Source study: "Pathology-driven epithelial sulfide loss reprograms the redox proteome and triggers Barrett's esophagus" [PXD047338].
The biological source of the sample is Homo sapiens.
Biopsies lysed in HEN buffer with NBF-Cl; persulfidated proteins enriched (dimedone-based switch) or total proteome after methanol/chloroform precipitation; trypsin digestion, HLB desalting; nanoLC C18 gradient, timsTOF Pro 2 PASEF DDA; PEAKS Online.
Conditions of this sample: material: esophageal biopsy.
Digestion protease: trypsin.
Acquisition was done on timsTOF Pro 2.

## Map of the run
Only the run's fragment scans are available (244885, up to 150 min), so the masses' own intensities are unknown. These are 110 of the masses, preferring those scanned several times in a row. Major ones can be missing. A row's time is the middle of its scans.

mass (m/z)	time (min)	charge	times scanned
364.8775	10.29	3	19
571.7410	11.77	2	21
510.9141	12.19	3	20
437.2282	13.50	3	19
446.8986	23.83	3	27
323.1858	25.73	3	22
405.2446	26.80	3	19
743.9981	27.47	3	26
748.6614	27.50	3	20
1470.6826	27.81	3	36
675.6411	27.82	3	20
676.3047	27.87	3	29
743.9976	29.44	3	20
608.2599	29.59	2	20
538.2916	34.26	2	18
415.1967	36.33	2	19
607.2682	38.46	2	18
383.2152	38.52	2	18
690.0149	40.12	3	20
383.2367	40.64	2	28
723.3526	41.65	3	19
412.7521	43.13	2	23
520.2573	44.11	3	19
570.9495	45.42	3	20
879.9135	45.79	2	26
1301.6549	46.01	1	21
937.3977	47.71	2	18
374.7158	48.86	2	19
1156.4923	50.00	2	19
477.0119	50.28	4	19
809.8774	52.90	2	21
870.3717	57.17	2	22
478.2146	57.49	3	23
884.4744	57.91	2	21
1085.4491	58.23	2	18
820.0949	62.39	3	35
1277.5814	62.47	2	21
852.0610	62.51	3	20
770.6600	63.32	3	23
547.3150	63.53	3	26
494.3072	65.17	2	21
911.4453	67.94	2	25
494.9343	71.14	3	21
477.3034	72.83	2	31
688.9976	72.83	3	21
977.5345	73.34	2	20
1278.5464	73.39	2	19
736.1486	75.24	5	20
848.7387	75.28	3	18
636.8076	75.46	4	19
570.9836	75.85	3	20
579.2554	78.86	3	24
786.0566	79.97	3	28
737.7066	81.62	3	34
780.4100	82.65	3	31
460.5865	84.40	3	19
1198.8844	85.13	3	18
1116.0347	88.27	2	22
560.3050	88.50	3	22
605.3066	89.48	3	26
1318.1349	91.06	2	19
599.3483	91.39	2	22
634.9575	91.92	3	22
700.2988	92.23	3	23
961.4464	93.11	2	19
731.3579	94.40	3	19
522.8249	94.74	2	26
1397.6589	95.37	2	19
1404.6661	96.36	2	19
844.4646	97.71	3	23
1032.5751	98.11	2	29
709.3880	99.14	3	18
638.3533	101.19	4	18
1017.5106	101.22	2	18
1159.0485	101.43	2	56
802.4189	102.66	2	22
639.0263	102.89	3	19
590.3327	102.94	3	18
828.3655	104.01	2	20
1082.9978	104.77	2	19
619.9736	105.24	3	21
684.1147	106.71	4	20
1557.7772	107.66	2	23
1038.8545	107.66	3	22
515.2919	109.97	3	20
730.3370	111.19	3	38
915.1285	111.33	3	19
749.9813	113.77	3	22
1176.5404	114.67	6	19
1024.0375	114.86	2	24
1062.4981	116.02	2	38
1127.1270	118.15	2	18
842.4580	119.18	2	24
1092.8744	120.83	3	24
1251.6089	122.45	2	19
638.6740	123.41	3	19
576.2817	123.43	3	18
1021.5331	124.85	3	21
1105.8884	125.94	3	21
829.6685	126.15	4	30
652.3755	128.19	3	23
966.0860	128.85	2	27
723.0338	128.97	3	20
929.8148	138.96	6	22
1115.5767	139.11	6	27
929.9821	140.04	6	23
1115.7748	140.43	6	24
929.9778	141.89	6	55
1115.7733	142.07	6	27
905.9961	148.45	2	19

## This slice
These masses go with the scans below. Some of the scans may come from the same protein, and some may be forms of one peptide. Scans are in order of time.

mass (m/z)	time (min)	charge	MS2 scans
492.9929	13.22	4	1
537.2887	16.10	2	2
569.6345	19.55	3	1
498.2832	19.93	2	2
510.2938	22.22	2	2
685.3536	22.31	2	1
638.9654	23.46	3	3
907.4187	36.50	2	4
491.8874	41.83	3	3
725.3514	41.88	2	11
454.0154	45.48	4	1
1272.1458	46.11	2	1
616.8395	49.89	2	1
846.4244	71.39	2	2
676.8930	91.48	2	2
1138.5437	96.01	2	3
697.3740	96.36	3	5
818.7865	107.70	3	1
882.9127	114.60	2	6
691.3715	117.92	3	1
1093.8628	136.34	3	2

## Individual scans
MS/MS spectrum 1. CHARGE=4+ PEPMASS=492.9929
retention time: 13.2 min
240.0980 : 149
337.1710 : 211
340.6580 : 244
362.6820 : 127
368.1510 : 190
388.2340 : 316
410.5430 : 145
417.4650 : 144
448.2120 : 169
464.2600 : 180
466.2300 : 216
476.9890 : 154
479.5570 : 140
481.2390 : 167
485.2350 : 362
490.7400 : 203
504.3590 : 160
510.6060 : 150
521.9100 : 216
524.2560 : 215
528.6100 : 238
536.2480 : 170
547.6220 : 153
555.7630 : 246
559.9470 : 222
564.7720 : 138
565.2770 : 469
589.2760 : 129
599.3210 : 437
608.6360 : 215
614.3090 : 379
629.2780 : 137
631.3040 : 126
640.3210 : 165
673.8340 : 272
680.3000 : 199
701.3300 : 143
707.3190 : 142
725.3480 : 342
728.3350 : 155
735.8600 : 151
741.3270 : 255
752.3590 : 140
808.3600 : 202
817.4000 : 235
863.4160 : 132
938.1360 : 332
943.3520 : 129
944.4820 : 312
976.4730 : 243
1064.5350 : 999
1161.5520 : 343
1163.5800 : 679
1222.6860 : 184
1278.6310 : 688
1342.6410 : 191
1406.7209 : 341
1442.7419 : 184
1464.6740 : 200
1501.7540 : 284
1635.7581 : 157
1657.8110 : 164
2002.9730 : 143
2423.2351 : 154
Interpretation: QQELKDVGHRDQM[+15.9949]AAAR
Estimated confidence: highly likely
Peak labels: b2-NH3 at 240.0980 | b6-H2O^2+ at 362.6820 | b3-H2O at 368.1510 | y4 at 388.2340 | y12^3+ at 448.2120 | b4-H2O at 481.2390 | y14^3+ at 528.6100 | y10-H2O^2+ at 555.7630 | y10^2+ at 564.7720 | y11^2+ at 614.3090 | b6-NH3 at 725.3480 | y13^2+ at 735.8600 | y10-CH4SO at 1064.5350 | y12-CH4SO at 1278.6310 | y12 at 1342.6410 | b14-NH3 at 1635.7581

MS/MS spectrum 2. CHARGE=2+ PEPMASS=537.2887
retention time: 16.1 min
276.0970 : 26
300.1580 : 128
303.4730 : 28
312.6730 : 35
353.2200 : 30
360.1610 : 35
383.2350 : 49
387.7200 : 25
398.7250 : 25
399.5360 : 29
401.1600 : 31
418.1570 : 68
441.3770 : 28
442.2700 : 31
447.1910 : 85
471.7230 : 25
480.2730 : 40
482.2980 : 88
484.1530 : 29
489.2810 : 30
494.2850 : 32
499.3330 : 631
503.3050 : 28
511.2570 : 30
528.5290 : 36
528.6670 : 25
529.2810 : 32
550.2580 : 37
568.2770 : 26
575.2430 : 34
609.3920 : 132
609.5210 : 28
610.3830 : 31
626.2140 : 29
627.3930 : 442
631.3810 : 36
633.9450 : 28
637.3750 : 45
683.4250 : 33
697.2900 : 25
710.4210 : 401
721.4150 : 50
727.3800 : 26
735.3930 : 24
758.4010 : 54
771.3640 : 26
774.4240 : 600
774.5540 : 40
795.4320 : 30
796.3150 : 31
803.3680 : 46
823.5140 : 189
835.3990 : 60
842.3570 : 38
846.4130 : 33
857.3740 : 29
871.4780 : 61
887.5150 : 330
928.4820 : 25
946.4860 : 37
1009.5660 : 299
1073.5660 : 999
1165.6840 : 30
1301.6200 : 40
Interpretation: DALM[+15.9949]QPVRK
Estimated confidence: almost certain
Peak labels: b3 at 300.1580 | y6^2+ at 387.7200 | b4 at 447.1910 | y4 at 499.3330 | b5 at 575.2430 | y5 at 627.3930 | b7 at 771.3640 | y6 at 774.4240 | y7-CH4SO at 823.5140 | y7 at 887.5150

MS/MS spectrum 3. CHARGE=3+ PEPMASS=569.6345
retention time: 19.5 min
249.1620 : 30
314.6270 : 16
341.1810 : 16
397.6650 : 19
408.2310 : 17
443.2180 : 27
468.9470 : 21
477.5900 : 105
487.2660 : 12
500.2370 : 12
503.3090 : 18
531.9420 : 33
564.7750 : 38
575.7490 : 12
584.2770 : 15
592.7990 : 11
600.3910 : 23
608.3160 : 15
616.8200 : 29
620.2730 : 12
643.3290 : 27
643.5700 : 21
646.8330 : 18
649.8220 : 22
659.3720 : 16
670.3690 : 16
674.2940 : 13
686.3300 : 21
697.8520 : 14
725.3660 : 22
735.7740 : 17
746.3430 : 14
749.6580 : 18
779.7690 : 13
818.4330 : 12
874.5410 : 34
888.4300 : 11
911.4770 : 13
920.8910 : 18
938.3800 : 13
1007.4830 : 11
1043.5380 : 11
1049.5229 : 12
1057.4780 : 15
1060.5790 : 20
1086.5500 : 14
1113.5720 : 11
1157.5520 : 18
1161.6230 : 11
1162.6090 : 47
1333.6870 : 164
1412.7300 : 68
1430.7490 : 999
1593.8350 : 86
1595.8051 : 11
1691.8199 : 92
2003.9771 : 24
Interpretation: IYPTATGEKEENVKK
Estimated confidence: highly likely
Peak labels: a2 at 249.1620 | y13^3+ at 477.5900 | y14^3+ at 531.9420 | y11-NH3^2+ at 608.3160 | y11^2+ at 616.8200 | y9-NH3 at 1043.5380 | y9 at 1060.5790 | y10 at 1161.6230 | y12 at 1333.6870 | y13-H2O at 1412.7300 | y13 at 1430.7490 | y14 at 1593.8350

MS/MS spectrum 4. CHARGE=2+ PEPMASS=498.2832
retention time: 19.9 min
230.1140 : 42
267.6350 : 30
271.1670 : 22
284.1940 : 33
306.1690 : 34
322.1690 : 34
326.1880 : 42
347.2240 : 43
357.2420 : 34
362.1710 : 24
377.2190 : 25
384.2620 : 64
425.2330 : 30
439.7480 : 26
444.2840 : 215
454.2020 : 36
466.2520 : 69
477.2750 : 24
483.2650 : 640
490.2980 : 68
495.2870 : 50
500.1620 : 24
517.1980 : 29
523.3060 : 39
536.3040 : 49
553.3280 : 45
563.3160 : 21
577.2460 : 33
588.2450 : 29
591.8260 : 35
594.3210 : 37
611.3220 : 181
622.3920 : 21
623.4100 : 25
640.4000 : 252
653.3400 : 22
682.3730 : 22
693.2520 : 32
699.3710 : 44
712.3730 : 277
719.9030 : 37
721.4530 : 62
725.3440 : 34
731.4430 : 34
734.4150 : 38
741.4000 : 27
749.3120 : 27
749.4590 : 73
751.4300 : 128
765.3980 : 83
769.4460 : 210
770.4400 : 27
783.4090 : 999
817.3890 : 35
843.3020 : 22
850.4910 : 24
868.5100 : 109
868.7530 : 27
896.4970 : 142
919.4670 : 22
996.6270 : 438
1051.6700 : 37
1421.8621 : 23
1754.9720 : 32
Interpretation: VLATQPGPGR
Estimated confidence: almost certain
Peak labels: int TQ at 230.1140 | b3 at 284.1940 | y6^2+ at 306.1690 | y9-H2O^2+ at 439.7480 | y5 at 483.2650 | b5-H2O at 495.2870 | y6 at 611.3220 | y7 at 712.3730 | y8-H2O at 765.3980 | y8 at 783.4090 | y9 at 896.4970

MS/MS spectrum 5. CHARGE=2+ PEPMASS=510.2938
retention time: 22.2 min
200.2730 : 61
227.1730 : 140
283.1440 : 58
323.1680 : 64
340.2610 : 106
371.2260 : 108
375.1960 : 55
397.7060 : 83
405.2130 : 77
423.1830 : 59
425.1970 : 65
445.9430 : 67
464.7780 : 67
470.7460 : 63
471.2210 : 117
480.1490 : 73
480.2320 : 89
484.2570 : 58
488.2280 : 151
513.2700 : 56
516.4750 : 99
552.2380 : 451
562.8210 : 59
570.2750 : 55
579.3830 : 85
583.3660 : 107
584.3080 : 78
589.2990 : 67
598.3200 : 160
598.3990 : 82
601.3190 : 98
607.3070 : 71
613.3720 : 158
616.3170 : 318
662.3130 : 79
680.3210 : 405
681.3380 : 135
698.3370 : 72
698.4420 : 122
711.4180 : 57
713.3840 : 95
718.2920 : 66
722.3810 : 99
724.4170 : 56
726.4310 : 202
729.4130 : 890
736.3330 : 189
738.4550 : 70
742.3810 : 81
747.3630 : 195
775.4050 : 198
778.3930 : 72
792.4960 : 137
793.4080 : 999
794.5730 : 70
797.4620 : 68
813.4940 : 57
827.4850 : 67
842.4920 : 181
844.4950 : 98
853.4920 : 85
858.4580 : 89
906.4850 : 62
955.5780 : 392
Interpretation: LILKEEM[+15.9949]K
Estimated confidence: almost certain
Peak labels: b2 at 227.1730 | b3 at 340.2610 | int LKE at 371.2260 | y3 at 423.1830 | y4-CH4SO at 488.2280 | y4 at 552.2380 | b5-H2O at 579.3830 | y5-H2O at 662.3130 | y5 at 680.3210 | a6 at 698.4420 | b6 at 726.4310 | y6-H2O at 775.4050 | y6 at 793.4080 | y7-CH4SO at 842.4920 | y7 at 906.4850

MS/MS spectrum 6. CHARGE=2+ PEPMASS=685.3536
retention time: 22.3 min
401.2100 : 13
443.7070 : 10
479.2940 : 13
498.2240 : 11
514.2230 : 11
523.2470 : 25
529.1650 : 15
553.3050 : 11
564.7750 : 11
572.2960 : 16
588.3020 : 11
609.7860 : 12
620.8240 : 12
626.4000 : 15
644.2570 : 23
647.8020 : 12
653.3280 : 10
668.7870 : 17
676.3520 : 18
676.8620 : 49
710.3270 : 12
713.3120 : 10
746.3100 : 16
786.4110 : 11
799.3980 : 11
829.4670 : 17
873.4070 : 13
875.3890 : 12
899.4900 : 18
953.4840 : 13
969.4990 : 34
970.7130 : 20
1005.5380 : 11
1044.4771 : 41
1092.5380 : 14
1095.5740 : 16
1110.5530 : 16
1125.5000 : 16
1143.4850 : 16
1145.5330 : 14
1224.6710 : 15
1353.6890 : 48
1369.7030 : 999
Interpretation: ILVGNKNDDPER
Estimated confidence: highly likely
Peak labels: y3 at 401.2100 | b5-H2O at 479.2940 | y4-H2O at 498.2240 | y9-NH3^2+ at 514.2230 | parent-H2O^2+ at 676.3520 | y7 at 873.4070 | b9 at 969.4990 | y9 at 1044.4771 | parent at 1369.7030

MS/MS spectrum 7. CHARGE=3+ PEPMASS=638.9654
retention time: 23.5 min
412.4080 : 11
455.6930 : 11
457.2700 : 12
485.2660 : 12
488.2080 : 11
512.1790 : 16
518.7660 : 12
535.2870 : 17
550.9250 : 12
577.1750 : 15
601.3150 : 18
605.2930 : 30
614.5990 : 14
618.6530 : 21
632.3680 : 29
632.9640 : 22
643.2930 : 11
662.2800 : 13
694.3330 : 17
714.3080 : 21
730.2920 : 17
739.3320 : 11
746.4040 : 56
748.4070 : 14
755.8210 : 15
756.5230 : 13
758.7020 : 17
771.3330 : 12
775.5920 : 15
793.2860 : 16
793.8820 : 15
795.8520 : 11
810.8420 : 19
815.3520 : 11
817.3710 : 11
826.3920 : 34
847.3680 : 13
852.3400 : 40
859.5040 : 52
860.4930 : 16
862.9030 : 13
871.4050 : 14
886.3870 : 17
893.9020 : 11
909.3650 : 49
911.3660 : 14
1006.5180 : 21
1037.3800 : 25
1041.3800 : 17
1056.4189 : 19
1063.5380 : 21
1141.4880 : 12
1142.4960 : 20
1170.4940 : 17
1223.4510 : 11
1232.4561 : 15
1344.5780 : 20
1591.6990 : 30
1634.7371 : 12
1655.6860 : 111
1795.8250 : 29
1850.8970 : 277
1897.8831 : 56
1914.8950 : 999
Interpretation: TYDRDNSGM[+15.9949]IDKNELK
Estimated confidence: highly likely
Peak labels: y4-H2O at 485.2660 | y14^3+ at 550.9250 | parent-H2O^3+ at 632.9640 | y6 at 746.4040 | y14-NH3^2+ at 817.3710 | b7 at 852.3400 | b8 at 909.3650 | y8 at 1006.5180 | y9 at 1063.5380 | b14-CH4SO at 1591.6990 | b14 at 1655.6860 | y15-H2O at 1795.8250

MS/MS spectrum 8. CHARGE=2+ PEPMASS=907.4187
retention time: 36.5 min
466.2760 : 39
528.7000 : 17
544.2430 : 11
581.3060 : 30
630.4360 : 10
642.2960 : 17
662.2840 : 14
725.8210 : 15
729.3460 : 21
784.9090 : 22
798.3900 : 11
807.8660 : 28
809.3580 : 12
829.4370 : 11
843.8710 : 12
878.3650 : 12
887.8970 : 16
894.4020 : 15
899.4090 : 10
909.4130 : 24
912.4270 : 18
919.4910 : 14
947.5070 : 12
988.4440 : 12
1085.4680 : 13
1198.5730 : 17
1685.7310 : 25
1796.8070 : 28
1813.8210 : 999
Interpretation: SLYHDISGDTSGDYRK
Estimated confidence: highly likely
Peak labels: y3 at 466.2760 | y4 at 581.3060 | y13^2+ at 725.8210 | b6 at 729.3460 | b7-H2O at 798.3900 | b9 at 988.4440 | y10 at 1085.4680 | y11 at 1198.5730 | parent at 1813.8210

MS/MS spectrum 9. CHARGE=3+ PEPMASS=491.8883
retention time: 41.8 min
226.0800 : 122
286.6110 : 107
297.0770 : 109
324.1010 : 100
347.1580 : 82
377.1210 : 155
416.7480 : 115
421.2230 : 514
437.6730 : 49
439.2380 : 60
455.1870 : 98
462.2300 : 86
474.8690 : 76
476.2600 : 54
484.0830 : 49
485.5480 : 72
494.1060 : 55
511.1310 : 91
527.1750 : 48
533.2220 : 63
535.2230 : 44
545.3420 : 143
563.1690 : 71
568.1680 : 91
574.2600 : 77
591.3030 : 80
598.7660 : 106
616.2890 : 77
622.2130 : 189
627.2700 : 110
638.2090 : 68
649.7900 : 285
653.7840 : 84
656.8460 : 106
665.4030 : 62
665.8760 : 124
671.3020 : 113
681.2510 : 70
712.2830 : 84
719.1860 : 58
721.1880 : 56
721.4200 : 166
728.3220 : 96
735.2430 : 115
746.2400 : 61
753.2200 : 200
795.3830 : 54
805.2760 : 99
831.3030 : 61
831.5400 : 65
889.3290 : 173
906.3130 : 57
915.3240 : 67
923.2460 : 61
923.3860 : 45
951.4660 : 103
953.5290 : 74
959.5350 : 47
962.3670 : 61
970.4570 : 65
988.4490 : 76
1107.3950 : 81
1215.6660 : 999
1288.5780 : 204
Interpretation: NAGNEQDLGIQYK, carrying an aluminium ion in place of three protons (+23.958 Da) at an undetermined site
Estimated confidence: about even
Peak labels: b3-NH3 at 226.0800 | y5-NH3 at 591.3030 | y10^2+ at 616.2890 | y12-H2O^2+ at 671.3020 | y6 at 721.4200 | b9-NH3 at 906.3130 | y8-H2O at 970.4570 | y8 at 988.4490 | y11 at 1288.5780

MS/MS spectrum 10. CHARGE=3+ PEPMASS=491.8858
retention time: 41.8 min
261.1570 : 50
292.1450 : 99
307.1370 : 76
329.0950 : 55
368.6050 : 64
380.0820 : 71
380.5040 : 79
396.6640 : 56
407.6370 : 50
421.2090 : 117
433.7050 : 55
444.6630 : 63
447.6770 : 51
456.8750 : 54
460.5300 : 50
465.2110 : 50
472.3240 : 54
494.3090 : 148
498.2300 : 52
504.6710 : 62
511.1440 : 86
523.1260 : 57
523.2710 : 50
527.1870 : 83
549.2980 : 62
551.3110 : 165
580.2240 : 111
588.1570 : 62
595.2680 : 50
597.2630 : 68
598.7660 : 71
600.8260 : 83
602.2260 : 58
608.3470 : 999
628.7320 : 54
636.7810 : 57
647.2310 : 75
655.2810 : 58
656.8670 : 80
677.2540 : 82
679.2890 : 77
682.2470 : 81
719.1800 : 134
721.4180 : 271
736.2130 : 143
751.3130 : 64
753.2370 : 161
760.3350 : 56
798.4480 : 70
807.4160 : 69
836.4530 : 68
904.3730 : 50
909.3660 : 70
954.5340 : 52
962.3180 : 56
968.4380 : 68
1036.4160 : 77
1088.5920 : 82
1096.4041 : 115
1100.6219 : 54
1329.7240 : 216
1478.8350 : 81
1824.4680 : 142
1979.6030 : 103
Interpretation: NAGNEQDLGIQYK, carrying an aluminium ion in place of three protons (+23.958 Da) at an undetermined site
Estimated confidence: about even
Peak labels: y3-NH3 at 421.2090 | y4 at 551.3110 | y5 at 608.3470 | y6 at 721.4180 | b7-NH3 at 736.2130 | b7 at 753.2370 | y7 at 836.4530 | b10 at 1036.4160

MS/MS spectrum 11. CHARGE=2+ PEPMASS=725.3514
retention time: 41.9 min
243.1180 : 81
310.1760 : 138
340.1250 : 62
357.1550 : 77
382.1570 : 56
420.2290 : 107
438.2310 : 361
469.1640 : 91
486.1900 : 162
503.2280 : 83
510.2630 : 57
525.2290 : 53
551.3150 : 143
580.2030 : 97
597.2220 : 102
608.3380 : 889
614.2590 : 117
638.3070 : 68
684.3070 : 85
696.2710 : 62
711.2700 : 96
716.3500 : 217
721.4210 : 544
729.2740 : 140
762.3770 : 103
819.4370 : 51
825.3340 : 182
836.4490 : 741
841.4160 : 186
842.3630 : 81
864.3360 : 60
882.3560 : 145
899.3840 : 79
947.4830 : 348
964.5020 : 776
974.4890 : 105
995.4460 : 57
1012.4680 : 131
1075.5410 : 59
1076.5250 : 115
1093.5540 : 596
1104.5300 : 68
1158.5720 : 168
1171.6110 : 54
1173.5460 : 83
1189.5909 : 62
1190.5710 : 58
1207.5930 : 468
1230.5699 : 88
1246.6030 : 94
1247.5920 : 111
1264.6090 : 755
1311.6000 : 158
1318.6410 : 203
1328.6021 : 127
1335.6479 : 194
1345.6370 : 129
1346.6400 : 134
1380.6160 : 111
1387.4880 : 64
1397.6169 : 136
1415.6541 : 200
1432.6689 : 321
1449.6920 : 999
Interpretation: NAGNEQDLGIQYK
Estimated confidence: almost certain
Peak labels: y2 at 310.1760 | b4-NH3 at 340.1250 | b4 at 357.1550 | y3 at 438.2310 | b5-NH3 at 469.1640 | b5 at 486.1900 | y4 at 551.3150 | b6-NH3 at 597.2220 | y5 at 608.3380 | b6 at 614.2590 | b7-H2O at 711.2700 | parent-H2O^2+ at 716.3500 | y6 at 721.4210 | b7 at 729.2740 | y7-NH3 at 819.4370 | b8-NH3 at 825.3340 | y7 at 836.4490 | b8 at 842.3630 | b9-NH3 at 882.3560 | b9 at 899.3840 | y8-NH3 at 947.4830 | y8 at 964.5020 | b10-NH3 at 995.4460 | b10 at 1012.4680 | y9-H2O at 1075.5410 | y9-NH3 at 1076.5250 | y9 at 1093.5540 | y10-H2O at 1189.5909 | y10-NH3 at 1190.5710 | y10 at 1207.5930 | y11-H2O at 1246.6030 | y11-NH3 at 1247.5920 | y11 at 1264.6090 | y12-NH3 at 1318.6410 | y12 at 1335.6479 | parent at 1449.6920

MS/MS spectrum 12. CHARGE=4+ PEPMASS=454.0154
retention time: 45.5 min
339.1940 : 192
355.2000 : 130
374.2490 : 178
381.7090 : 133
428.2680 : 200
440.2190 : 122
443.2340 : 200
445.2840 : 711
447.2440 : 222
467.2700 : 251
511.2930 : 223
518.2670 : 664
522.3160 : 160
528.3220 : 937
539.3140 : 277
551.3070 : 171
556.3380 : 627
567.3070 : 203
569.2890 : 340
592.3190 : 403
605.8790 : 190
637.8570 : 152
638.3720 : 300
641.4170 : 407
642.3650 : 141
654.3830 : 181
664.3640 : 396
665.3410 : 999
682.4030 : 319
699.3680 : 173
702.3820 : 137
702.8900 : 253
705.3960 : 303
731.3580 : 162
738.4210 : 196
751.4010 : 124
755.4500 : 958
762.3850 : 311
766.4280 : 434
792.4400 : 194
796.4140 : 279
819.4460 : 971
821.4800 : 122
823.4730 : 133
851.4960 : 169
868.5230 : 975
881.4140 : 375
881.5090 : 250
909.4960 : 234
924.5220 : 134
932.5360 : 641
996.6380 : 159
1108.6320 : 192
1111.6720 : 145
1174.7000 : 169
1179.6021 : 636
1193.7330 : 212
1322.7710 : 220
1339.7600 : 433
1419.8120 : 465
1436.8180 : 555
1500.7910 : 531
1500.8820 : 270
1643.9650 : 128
Interpretation: ALKPEVDKLNIM[+15.9949]AAKR
Estimated confidence: almost certain
Peak labels: y3 at 374.2490 | y4 at 445.2840 | y5-CH4SO at 528.3220 | b5 at 539.3140 | int PEVDK at 569.2890 | y5 at 592.3190 | y11^2+ at 637.8570 | b6 at 638.3720 | y12^2+ at 702.3820 | y6 at 705.3960 | y7-CH4SO at 755.4500 | y7 at 819.4460 | b8 at 881.5090 | y8 at 932.5360 | b10 at 1108.6320 | y12-CH4SO at 1339.7600 | y13-CH4SO at 1436.8180 | y13 at 1500.7910

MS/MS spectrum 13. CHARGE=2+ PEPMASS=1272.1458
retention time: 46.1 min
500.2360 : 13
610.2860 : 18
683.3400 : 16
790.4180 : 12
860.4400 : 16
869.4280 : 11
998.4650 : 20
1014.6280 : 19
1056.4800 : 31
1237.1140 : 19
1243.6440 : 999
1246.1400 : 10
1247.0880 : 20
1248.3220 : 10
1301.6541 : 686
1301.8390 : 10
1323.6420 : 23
Interpretation: KGLFFEHDLRGQTQEEEVRPK
Estimated confidence: about even
Peak labels: y7-NH3 at 869.4280 | b10 at 1243.6440

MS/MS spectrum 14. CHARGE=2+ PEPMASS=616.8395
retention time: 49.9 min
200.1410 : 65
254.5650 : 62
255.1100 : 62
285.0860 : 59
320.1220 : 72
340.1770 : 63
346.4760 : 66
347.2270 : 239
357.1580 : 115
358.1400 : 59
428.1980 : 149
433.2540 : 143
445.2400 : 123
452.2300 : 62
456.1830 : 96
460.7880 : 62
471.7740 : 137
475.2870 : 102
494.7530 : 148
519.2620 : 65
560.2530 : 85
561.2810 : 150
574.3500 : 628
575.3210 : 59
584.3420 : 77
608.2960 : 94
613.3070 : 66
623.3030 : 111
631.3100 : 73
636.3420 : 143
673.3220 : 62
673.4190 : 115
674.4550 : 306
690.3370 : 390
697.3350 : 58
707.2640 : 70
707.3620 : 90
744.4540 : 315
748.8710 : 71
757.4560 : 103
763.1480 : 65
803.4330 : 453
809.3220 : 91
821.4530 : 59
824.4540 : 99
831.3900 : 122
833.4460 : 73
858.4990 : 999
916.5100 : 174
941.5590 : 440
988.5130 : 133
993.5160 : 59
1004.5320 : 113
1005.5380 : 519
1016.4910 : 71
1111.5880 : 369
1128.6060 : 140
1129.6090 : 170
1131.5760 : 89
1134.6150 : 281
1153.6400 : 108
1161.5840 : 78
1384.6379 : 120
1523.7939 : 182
Interpretation: NLM[+15.9949]NAVVQTVK
Estimated confidence: almost certain
Peak labels: a2 at 200.1410 | y3 at 347.2270 | b3-H2O at 357.1580 | b3-NH3 at 358.1400 | y4 at 475.2870 | y9-NH3^2+ at 494.7530 | b5 at 560.2530 | y5 at 574.3500 | y6 at 673.4190 | y7 at 744.4540 | y8 at 858.4990 | y9-NH3 at 988.5130 | y9 at 1005.5380

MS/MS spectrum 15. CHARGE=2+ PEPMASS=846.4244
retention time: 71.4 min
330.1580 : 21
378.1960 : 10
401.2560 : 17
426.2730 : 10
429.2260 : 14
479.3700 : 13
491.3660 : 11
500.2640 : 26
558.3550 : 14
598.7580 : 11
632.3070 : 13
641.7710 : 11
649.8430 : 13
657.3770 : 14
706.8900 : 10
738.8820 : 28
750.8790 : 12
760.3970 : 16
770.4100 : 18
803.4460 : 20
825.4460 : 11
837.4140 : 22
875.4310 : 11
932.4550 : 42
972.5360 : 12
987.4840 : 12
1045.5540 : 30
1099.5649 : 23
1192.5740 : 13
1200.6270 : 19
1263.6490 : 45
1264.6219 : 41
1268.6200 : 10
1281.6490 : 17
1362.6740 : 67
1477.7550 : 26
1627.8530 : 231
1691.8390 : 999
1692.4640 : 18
Interpretation: SELVAM[+15.9949]LEEEELRK
Estimated confidence: highly likely
Peak labels: b3 at 330.1580 | b4 at 429.2260 | b5 at 500.2640 | y10^2+ at 632.3070 | parent-H2O^2+ at 837.4140 | y7 at 932.4550 | y8 at 1045.5540 | y9 at 1192.5740 | y11 at 1362.6740 | parent at 1691.8390

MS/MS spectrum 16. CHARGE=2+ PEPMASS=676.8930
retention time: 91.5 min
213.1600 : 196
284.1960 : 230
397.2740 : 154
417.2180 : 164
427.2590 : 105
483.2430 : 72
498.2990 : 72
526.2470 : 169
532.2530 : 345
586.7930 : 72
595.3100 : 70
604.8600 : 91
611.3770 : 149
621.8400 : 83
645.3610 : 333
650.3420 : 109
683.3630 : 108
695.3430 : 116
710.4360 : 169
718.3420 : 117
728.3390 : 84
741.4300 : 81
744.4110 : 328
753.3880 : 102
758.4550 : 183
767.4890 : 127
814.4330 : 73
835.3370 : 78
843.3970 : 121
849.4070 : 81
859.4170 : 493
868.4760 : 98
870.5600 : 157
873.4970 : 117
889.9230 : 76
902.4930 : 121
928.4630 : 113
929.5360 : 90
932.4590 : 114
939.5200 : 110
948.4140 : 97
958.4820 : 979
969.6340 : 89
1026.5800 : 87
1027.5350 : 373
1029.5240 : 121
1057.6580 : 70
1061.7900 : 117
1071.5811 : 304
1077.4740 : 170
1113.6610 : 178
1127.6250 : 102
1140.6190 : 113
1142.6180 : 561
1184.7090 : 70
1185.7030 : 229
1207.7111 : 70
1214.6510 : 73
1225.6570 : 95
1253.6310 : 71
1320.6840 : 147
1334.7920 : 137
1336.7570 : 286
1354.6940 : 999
Interpretation: no reliable match

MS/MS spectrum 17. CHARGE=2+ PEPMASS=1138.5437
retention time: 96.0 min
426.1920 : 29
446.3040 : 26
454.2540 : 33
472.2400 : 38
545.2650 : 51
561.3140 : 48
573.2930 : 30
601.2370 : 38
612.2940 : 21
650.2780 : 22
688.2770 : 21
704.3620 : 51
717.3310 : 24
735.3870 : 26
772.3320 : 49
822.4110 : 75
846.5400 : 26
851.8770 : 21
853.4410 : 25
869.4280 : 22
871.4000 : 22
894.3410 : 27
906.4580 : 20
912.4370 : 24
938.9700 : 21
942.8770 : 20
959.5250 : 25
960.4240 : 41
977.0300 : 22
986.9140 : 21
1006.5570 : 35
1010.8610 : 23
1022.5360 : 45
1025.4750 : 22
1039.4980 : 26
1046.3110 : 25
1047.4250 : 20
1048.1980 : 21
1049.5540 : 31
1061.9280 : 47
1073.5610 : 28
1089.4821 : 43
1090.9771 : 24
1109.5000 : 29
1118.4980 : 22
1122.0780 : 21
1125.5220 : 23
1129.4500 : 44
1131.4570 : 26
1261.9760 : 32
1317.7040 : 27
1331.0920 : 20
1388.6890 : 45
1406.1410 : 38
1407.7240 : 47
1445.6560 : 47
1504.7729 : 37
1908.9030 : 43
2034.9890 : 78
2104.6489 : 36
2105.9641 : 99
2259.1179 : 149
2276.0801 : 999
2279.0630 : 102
Interpretation: AVATEANN[+0.9840]STFFSISSSDLVSK
Estimated confidence: about even
Close rivals: AVATEAN[+0.9840]NSTFFSISSSDLVSK, less likely
The fragments leave the site open.
Peak labels, taking the likeliest candidate: y4 at 446.3040 | b5 at 472.2400 | y5 at 561.3140 | y7 at 735.3870 | b8 at 772.3320 | y8 at 822.4110 | b10 at 960.4240 | y10 at 1022.5360 | b11-H2O at 1089.4821 | y14 at 1504.7729 | y19 at 2034.9890 | y20 at 2105.9641 | parent at 2276.0801

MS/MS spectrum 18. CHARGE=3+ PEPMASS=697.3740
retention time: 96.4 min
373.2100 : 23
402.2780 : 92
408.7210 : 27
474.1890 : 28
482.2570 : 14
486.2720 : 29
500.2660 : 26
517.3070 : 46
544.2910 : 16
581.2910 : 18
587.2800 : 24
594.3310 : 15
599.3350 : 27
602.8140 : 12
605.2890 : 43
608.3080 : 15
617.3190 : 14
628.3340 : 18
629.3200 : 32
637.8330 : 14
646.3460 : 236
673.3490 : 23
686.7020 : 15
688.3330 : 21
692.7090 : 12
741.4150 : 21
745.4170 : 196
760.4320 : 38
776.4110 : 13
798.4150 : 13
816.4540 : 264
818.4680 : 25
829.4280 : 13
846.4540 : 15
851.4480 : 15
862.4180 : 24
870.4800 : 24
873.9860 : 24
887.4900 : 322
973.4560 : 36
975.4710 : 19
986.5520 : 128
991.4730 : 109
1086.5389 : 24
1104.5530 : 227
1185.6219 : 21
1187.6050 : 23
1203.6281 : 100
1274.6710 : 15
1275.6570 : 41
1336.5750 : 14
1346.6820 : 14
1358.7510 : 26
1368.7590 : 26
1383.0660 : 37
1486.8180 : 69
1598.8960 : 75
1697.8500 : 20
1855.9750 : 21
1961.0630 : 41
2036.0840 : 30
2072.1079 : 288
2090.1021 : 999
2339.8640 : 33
Interpretation: ESQFLKEELVAAVEDVRK
Estimated confidence: almost certain
Peak labels: y6^2+ at 373.2100 | y3 at 402.2780 | b4-H2O at 474.1890 | int LKEE at 500.2660 | y4 at 517.3070 | b5-H2O at 587.2800 | b5 at 605.2890 | y5-H2O at 628.3340 | y5-NH3 at 629.3200 | b11^2+ at 637.8330 | y5 at 646.3460 | b12^2+ at 673.3490 | y6 at 745.4170 | y7 at 816.4540 | b7 at 862.4180 | y8-NH3 at 870.4800 | y8 at 887.4900 | b8-H2O at 973.4560 | y9 at 986.5520 | b8 at 991.4730 | b9-H2O at 1086.5389 | b9 at 1104.5530 | b10-H2O at 1185.6219 | b10 at 1203.6281 | b11 at 1274.6710 | y14 at 1598.8960 | y17 at 1961.0630 | parent at 2090.1021

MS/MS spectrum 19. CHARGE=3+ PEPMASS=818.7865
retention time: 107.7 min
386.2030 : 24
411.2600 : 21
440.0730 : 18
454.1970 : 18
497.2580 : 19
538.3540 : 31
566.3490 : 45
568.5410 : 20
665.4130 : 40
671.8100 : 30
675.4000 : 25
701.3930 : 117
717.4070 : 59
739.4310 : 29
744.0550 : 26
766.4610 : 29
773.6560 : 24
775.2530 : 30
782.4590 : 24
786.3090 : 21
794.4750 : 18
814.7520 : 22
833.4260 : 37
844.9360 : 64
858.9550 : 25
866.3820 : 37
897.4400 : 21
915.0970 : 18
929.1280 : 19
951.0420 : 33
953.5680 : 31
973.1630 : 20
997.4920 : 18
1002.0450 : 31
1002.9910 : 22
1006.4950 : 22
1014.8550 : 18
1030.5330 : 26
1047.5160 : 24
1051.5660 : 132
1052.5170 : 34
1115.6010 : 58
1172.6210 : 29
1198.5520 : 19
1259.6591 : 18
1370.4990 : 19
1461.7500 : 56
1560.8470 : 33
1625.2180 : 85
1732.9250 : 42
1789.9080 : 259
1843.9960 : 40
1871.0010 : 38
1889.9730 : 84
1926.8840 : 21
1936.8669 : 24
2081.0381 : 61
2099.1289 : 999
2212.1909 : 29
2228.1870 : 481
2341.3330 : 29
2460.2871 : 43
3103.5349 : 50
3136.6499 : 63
Interpretation: LLEPLVTQVTTLVNTNSKGPSN[+0.9840]K
Estimated confidence: less likely
Close rivals: LLEPLVTQVTTLVN[+0.9840]TNSKGPSNK, less likely; LLEPLVTQVTTLVNTN[+0.9840]SKGPSNK, less likely
The fragments leave the site open.
Peak labels, taking the likeliest candidate: int PLVT at 411.2600 | b5 at 566.3490 | b6 at 665.4130 | b7 at 766.4610 | y16^2+ at 844.9360 | y10 at 1047.5160 | y12 at 1259.6591 | y14 at 1461.7500 | y15 at 1560.8470 | y17 at 1789.9080 | y18-H2O at 1871.0010 | y20 at 2099.1289 | y21 at 2228.1870

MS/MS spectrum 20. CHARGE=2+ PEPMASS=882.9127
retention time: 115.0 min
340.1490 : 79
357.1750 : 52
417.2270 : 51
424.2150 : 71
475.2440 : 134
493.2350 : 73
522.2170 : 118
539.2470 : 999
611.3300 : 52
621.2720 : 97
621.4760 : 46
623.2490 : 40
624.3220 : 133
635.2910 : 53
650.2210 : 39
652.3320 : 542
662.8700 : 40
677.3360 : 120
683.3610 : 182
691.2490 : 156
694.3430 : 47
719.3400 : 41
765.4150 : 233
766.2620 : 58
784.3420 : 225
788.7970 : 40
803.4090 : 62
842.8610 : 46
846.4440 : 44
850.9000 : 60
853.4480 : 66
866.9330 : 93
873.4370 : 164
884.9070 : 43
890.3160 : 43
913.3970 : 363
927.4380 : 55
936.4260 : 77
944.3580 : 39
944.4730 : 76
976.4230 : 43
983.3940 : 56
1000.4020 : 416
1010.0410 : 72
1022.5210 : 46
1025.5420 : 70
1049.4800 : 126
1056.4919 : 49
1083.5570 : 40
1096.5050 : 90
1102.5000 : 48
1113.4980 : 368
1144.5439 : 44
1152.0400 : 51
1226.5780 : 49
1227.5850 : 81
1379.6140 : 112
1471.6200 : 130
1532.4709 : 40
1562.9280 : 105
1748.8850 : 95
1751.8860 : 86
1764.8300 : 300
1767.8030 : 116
Interpretation: [-17.0265]-QALQDLLSEYM[+15.9949]GNAGR
Estimated confidence: almost certain
Peak labels: int LQD at 357.1750 | y4 at 417.2270 | b4 at 424.2150 | b5-NH3 at 522.2170 | b5 at 539.2470 | y6 at 621.2720 | b6-NH3 at 635.2910 | b6 at 652.3320 | b7 at 765.4150 | y7 at 784.3420 | y8 at 913.3970 | y9-NH3 at 983.3940 | y9 at 1000.4020 | y10 at 1113.4980 | b10 at 1144.5439 | y11 at 1226.5780 | b11-CH4SO at 1227.5850 | parent at 1764.8300

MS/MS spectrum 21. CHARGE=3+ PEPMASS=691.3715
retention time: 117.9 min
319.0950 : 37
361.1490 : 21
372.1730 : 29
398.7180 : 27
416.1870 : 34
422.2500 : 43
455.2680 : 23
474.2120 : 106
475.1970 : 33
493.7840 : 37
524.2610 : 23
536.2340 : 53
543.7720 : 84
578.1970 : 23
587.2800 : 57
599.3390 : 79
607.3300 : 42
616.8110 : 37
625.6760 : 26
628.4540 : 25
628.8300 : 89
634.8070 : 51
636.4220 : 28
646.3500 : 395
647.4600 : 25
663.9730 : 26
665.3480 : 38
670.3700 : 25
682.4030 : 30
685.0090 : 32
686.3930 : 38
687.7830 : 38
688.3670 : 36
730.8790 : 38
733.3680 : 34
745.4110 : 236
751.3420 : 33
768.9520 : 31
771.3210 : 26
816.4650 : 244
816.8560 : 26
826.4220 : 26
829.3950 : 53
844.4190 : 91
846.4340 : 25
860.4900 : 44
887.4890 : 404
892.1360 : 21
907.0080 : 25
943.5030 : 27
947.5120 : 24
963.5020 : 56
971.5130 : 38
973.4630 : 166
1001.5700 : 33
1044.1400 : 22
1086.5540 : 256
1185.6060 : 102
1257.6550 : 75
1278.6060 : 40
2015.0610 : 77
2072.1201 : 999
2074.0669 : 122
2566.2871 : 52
Compared with scan 18, the neutral mass is about 18.01 Da lighter. Recurring here: that scan's y5, y6, y7 and y8. Shifted by that mass, divided by the ion's charge: scan 18's b7 to 844.4190, b8 to 973.4630, b9 to 1086.5540, b10 to 1185.6060, b11^2+ to 628.8300.
Interpretation: ESQFLKE[-18.0106]ELVAAVEDVRK
Estimated confidence: about even
Close rivals: ESQFLKEE[-18.0106]LVAAVEDVRK, less likely; ES[-18.0106]QFLKEELVAAVEDVRK, less likely; E[-18.0106]SQFLKEELVAAVEDVRK, less likely
The fragments leave the site open.
Peak labels, taking the likeliest candidate: y9^2+ at 493.7840 | b9^2+ at 543.7720 | b5-H2O at 587.2800 | b11^2+ at 628.8300 | y5 at 646.3500 | y12^2+ at 670.3700 | y6 at 745.4110 | y7 at 816.4650 | b7-H2O at 826.4220 | b7 at 844.4190 | y8 at 887.4890 | b17^2+ at 963.5020 | b8 at 973.4630 | b9 at 1086.5540 | b10 at 1185.6060

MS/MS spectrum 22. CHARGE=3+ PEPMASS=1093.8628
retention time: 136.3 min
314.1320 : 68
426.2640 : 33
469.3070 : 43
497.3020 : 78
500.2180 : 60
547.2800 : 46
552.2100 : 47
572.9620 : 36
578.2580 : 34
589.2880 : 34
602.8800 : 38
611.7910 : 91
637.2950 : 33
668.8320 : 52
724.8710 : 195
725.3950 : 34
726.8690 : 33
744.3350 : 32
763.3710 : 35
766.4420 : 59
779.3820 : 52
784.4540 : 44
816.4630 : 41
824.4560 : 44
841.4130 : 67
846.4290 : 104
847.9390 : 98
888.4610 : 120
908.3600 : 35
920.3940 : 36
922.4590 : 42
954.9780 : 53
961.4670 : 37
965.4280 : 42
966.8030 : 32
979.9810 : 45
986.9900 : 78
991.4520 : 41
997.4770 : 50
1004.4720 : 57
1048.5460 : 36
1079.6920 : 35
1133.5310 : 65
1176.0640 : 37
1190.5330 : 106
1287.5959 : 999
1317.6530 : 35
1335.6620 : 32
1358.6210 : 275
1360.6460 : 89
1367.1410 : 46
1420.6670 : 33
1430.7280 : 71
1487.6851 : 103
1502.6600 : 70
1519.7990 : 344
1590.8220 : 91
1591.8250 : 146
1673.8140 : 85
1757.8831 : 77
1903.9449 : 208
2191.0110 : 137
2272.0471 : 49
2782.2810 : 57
Interpretation: ALALGASTVM[+15.9949]M[+15.9949]GSLLAATTEAPGEYFFSDGIR
Estimated confidence: highly likely
Peak labels: b5 at 426.2640 | a6 at 469.3070 | b6 at 497.3020 | y5 at 547.2800 | y13^2+ at 744.3350 | b9-H2O at 766.4420 | b9 at 784.4540 | y7 at 841.4130 | y8 at 1004.4720 | y9 at 1133.5310 | y10 at 1190.5330 | y11 at 1287.5959 | b14-H2O at 1317.6530 | b14 at 1335.6620 | y12 at 1358.6210 | b15-H2O at 1430.7280 | y13 at 1487.6851 | b16 at 1519.7990 | b17 at 1590.8220 | b17 M+1 at 1591.8250 | b20-H2O at 1903.9449

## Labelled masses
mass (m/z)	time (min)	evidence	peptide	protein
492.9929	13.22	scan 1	QQELKDVGHRDQM[+15.9949]AAAR	CTNNA1
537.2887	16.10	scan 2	DALM[+15.9949]QPVRK	VPS4B
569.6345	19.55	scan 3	IYPTATGEKEENVKK	PTPN12
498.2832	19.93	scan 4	VLATQPGPGR	RRP12
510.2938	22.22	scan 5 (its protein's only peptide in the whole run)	LILKEEM[+15.9949]K	ABLIM3 (rests on one peptide)
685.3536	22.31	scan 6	ILVGNKNDDPER	RAB35
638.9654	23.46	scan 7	TYDRDNSGM[+15.9949]IDKNELK	PDCD6
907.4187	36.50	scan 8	SLYHDISGDTSGDYRK	ANXA11
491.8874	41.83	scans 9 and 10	NAGNEQDLGIQYK and an aluminium ion in place of three protons (+23.958 Da), position not fixed by the fragments (only a guess)	CTNNA1, if the peptide is right
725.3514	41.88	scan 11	NAGNEQDLGIQYK	CTNNA1
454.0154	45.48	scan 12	ALKPEVDKLNIM[+15.9949]AAKR	CTNNA1
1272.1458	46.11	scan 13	KGLFFEHDLRGQTQEEEVRPK (uncertain)	CASC3, if the peptide is right
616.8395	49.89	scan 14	NLM[+15.9949]NAVVQTVK	CTNNA1 (or a close relative)
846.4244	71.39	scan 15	SELVAM[+15.9949]LEEEELRK	ARL1
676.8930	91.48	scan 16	unlabelled	-
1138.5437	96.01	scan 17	AVATEANN[+0.9840]STFFSISSSDLVSK (site uncertain)	VPS4B
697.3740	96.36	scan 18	ESQFLKEELVAAVEDVRK	CTNNA1
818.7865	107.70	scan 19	LLEPLVTQVTTLVNTNSKGPSN[+0.9840]K (only a guess)	CTNNA1, if the peptide is right
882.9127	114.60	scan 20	[-17.0265]-QALQDLLSEYM[+15.9949]GNAGR	CTNNA1
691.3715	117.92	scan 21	ESQFLKE[-18.0106]ELVAAVEDVRK (site uncertain)	CTNNA1
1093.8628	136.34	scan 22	ALALGASTVM[+15.9949]M[+15.9949]GSLLAATTEAPGEYFFSDGIR	IMPDH2

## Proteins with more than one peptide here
- Scans 1, 11, 12, 14, 18, 20 and 21: 6 peptides of Catenin alpha-1 (CTNNA1, P35221). These scans cover residues 82-99, 166-211, 342-357 and 824-834 of its 906 residues. 1 of the peptides could also come from a close relative. Scans 9, 10 and 19 may belong here too.
- Scans 2 and 17: 2 peptides of Vacuolar protein sorting-associated protein 4B (VPS4B, O75351). These scans cover residues 186-207 and 347-355 of its 444 residues.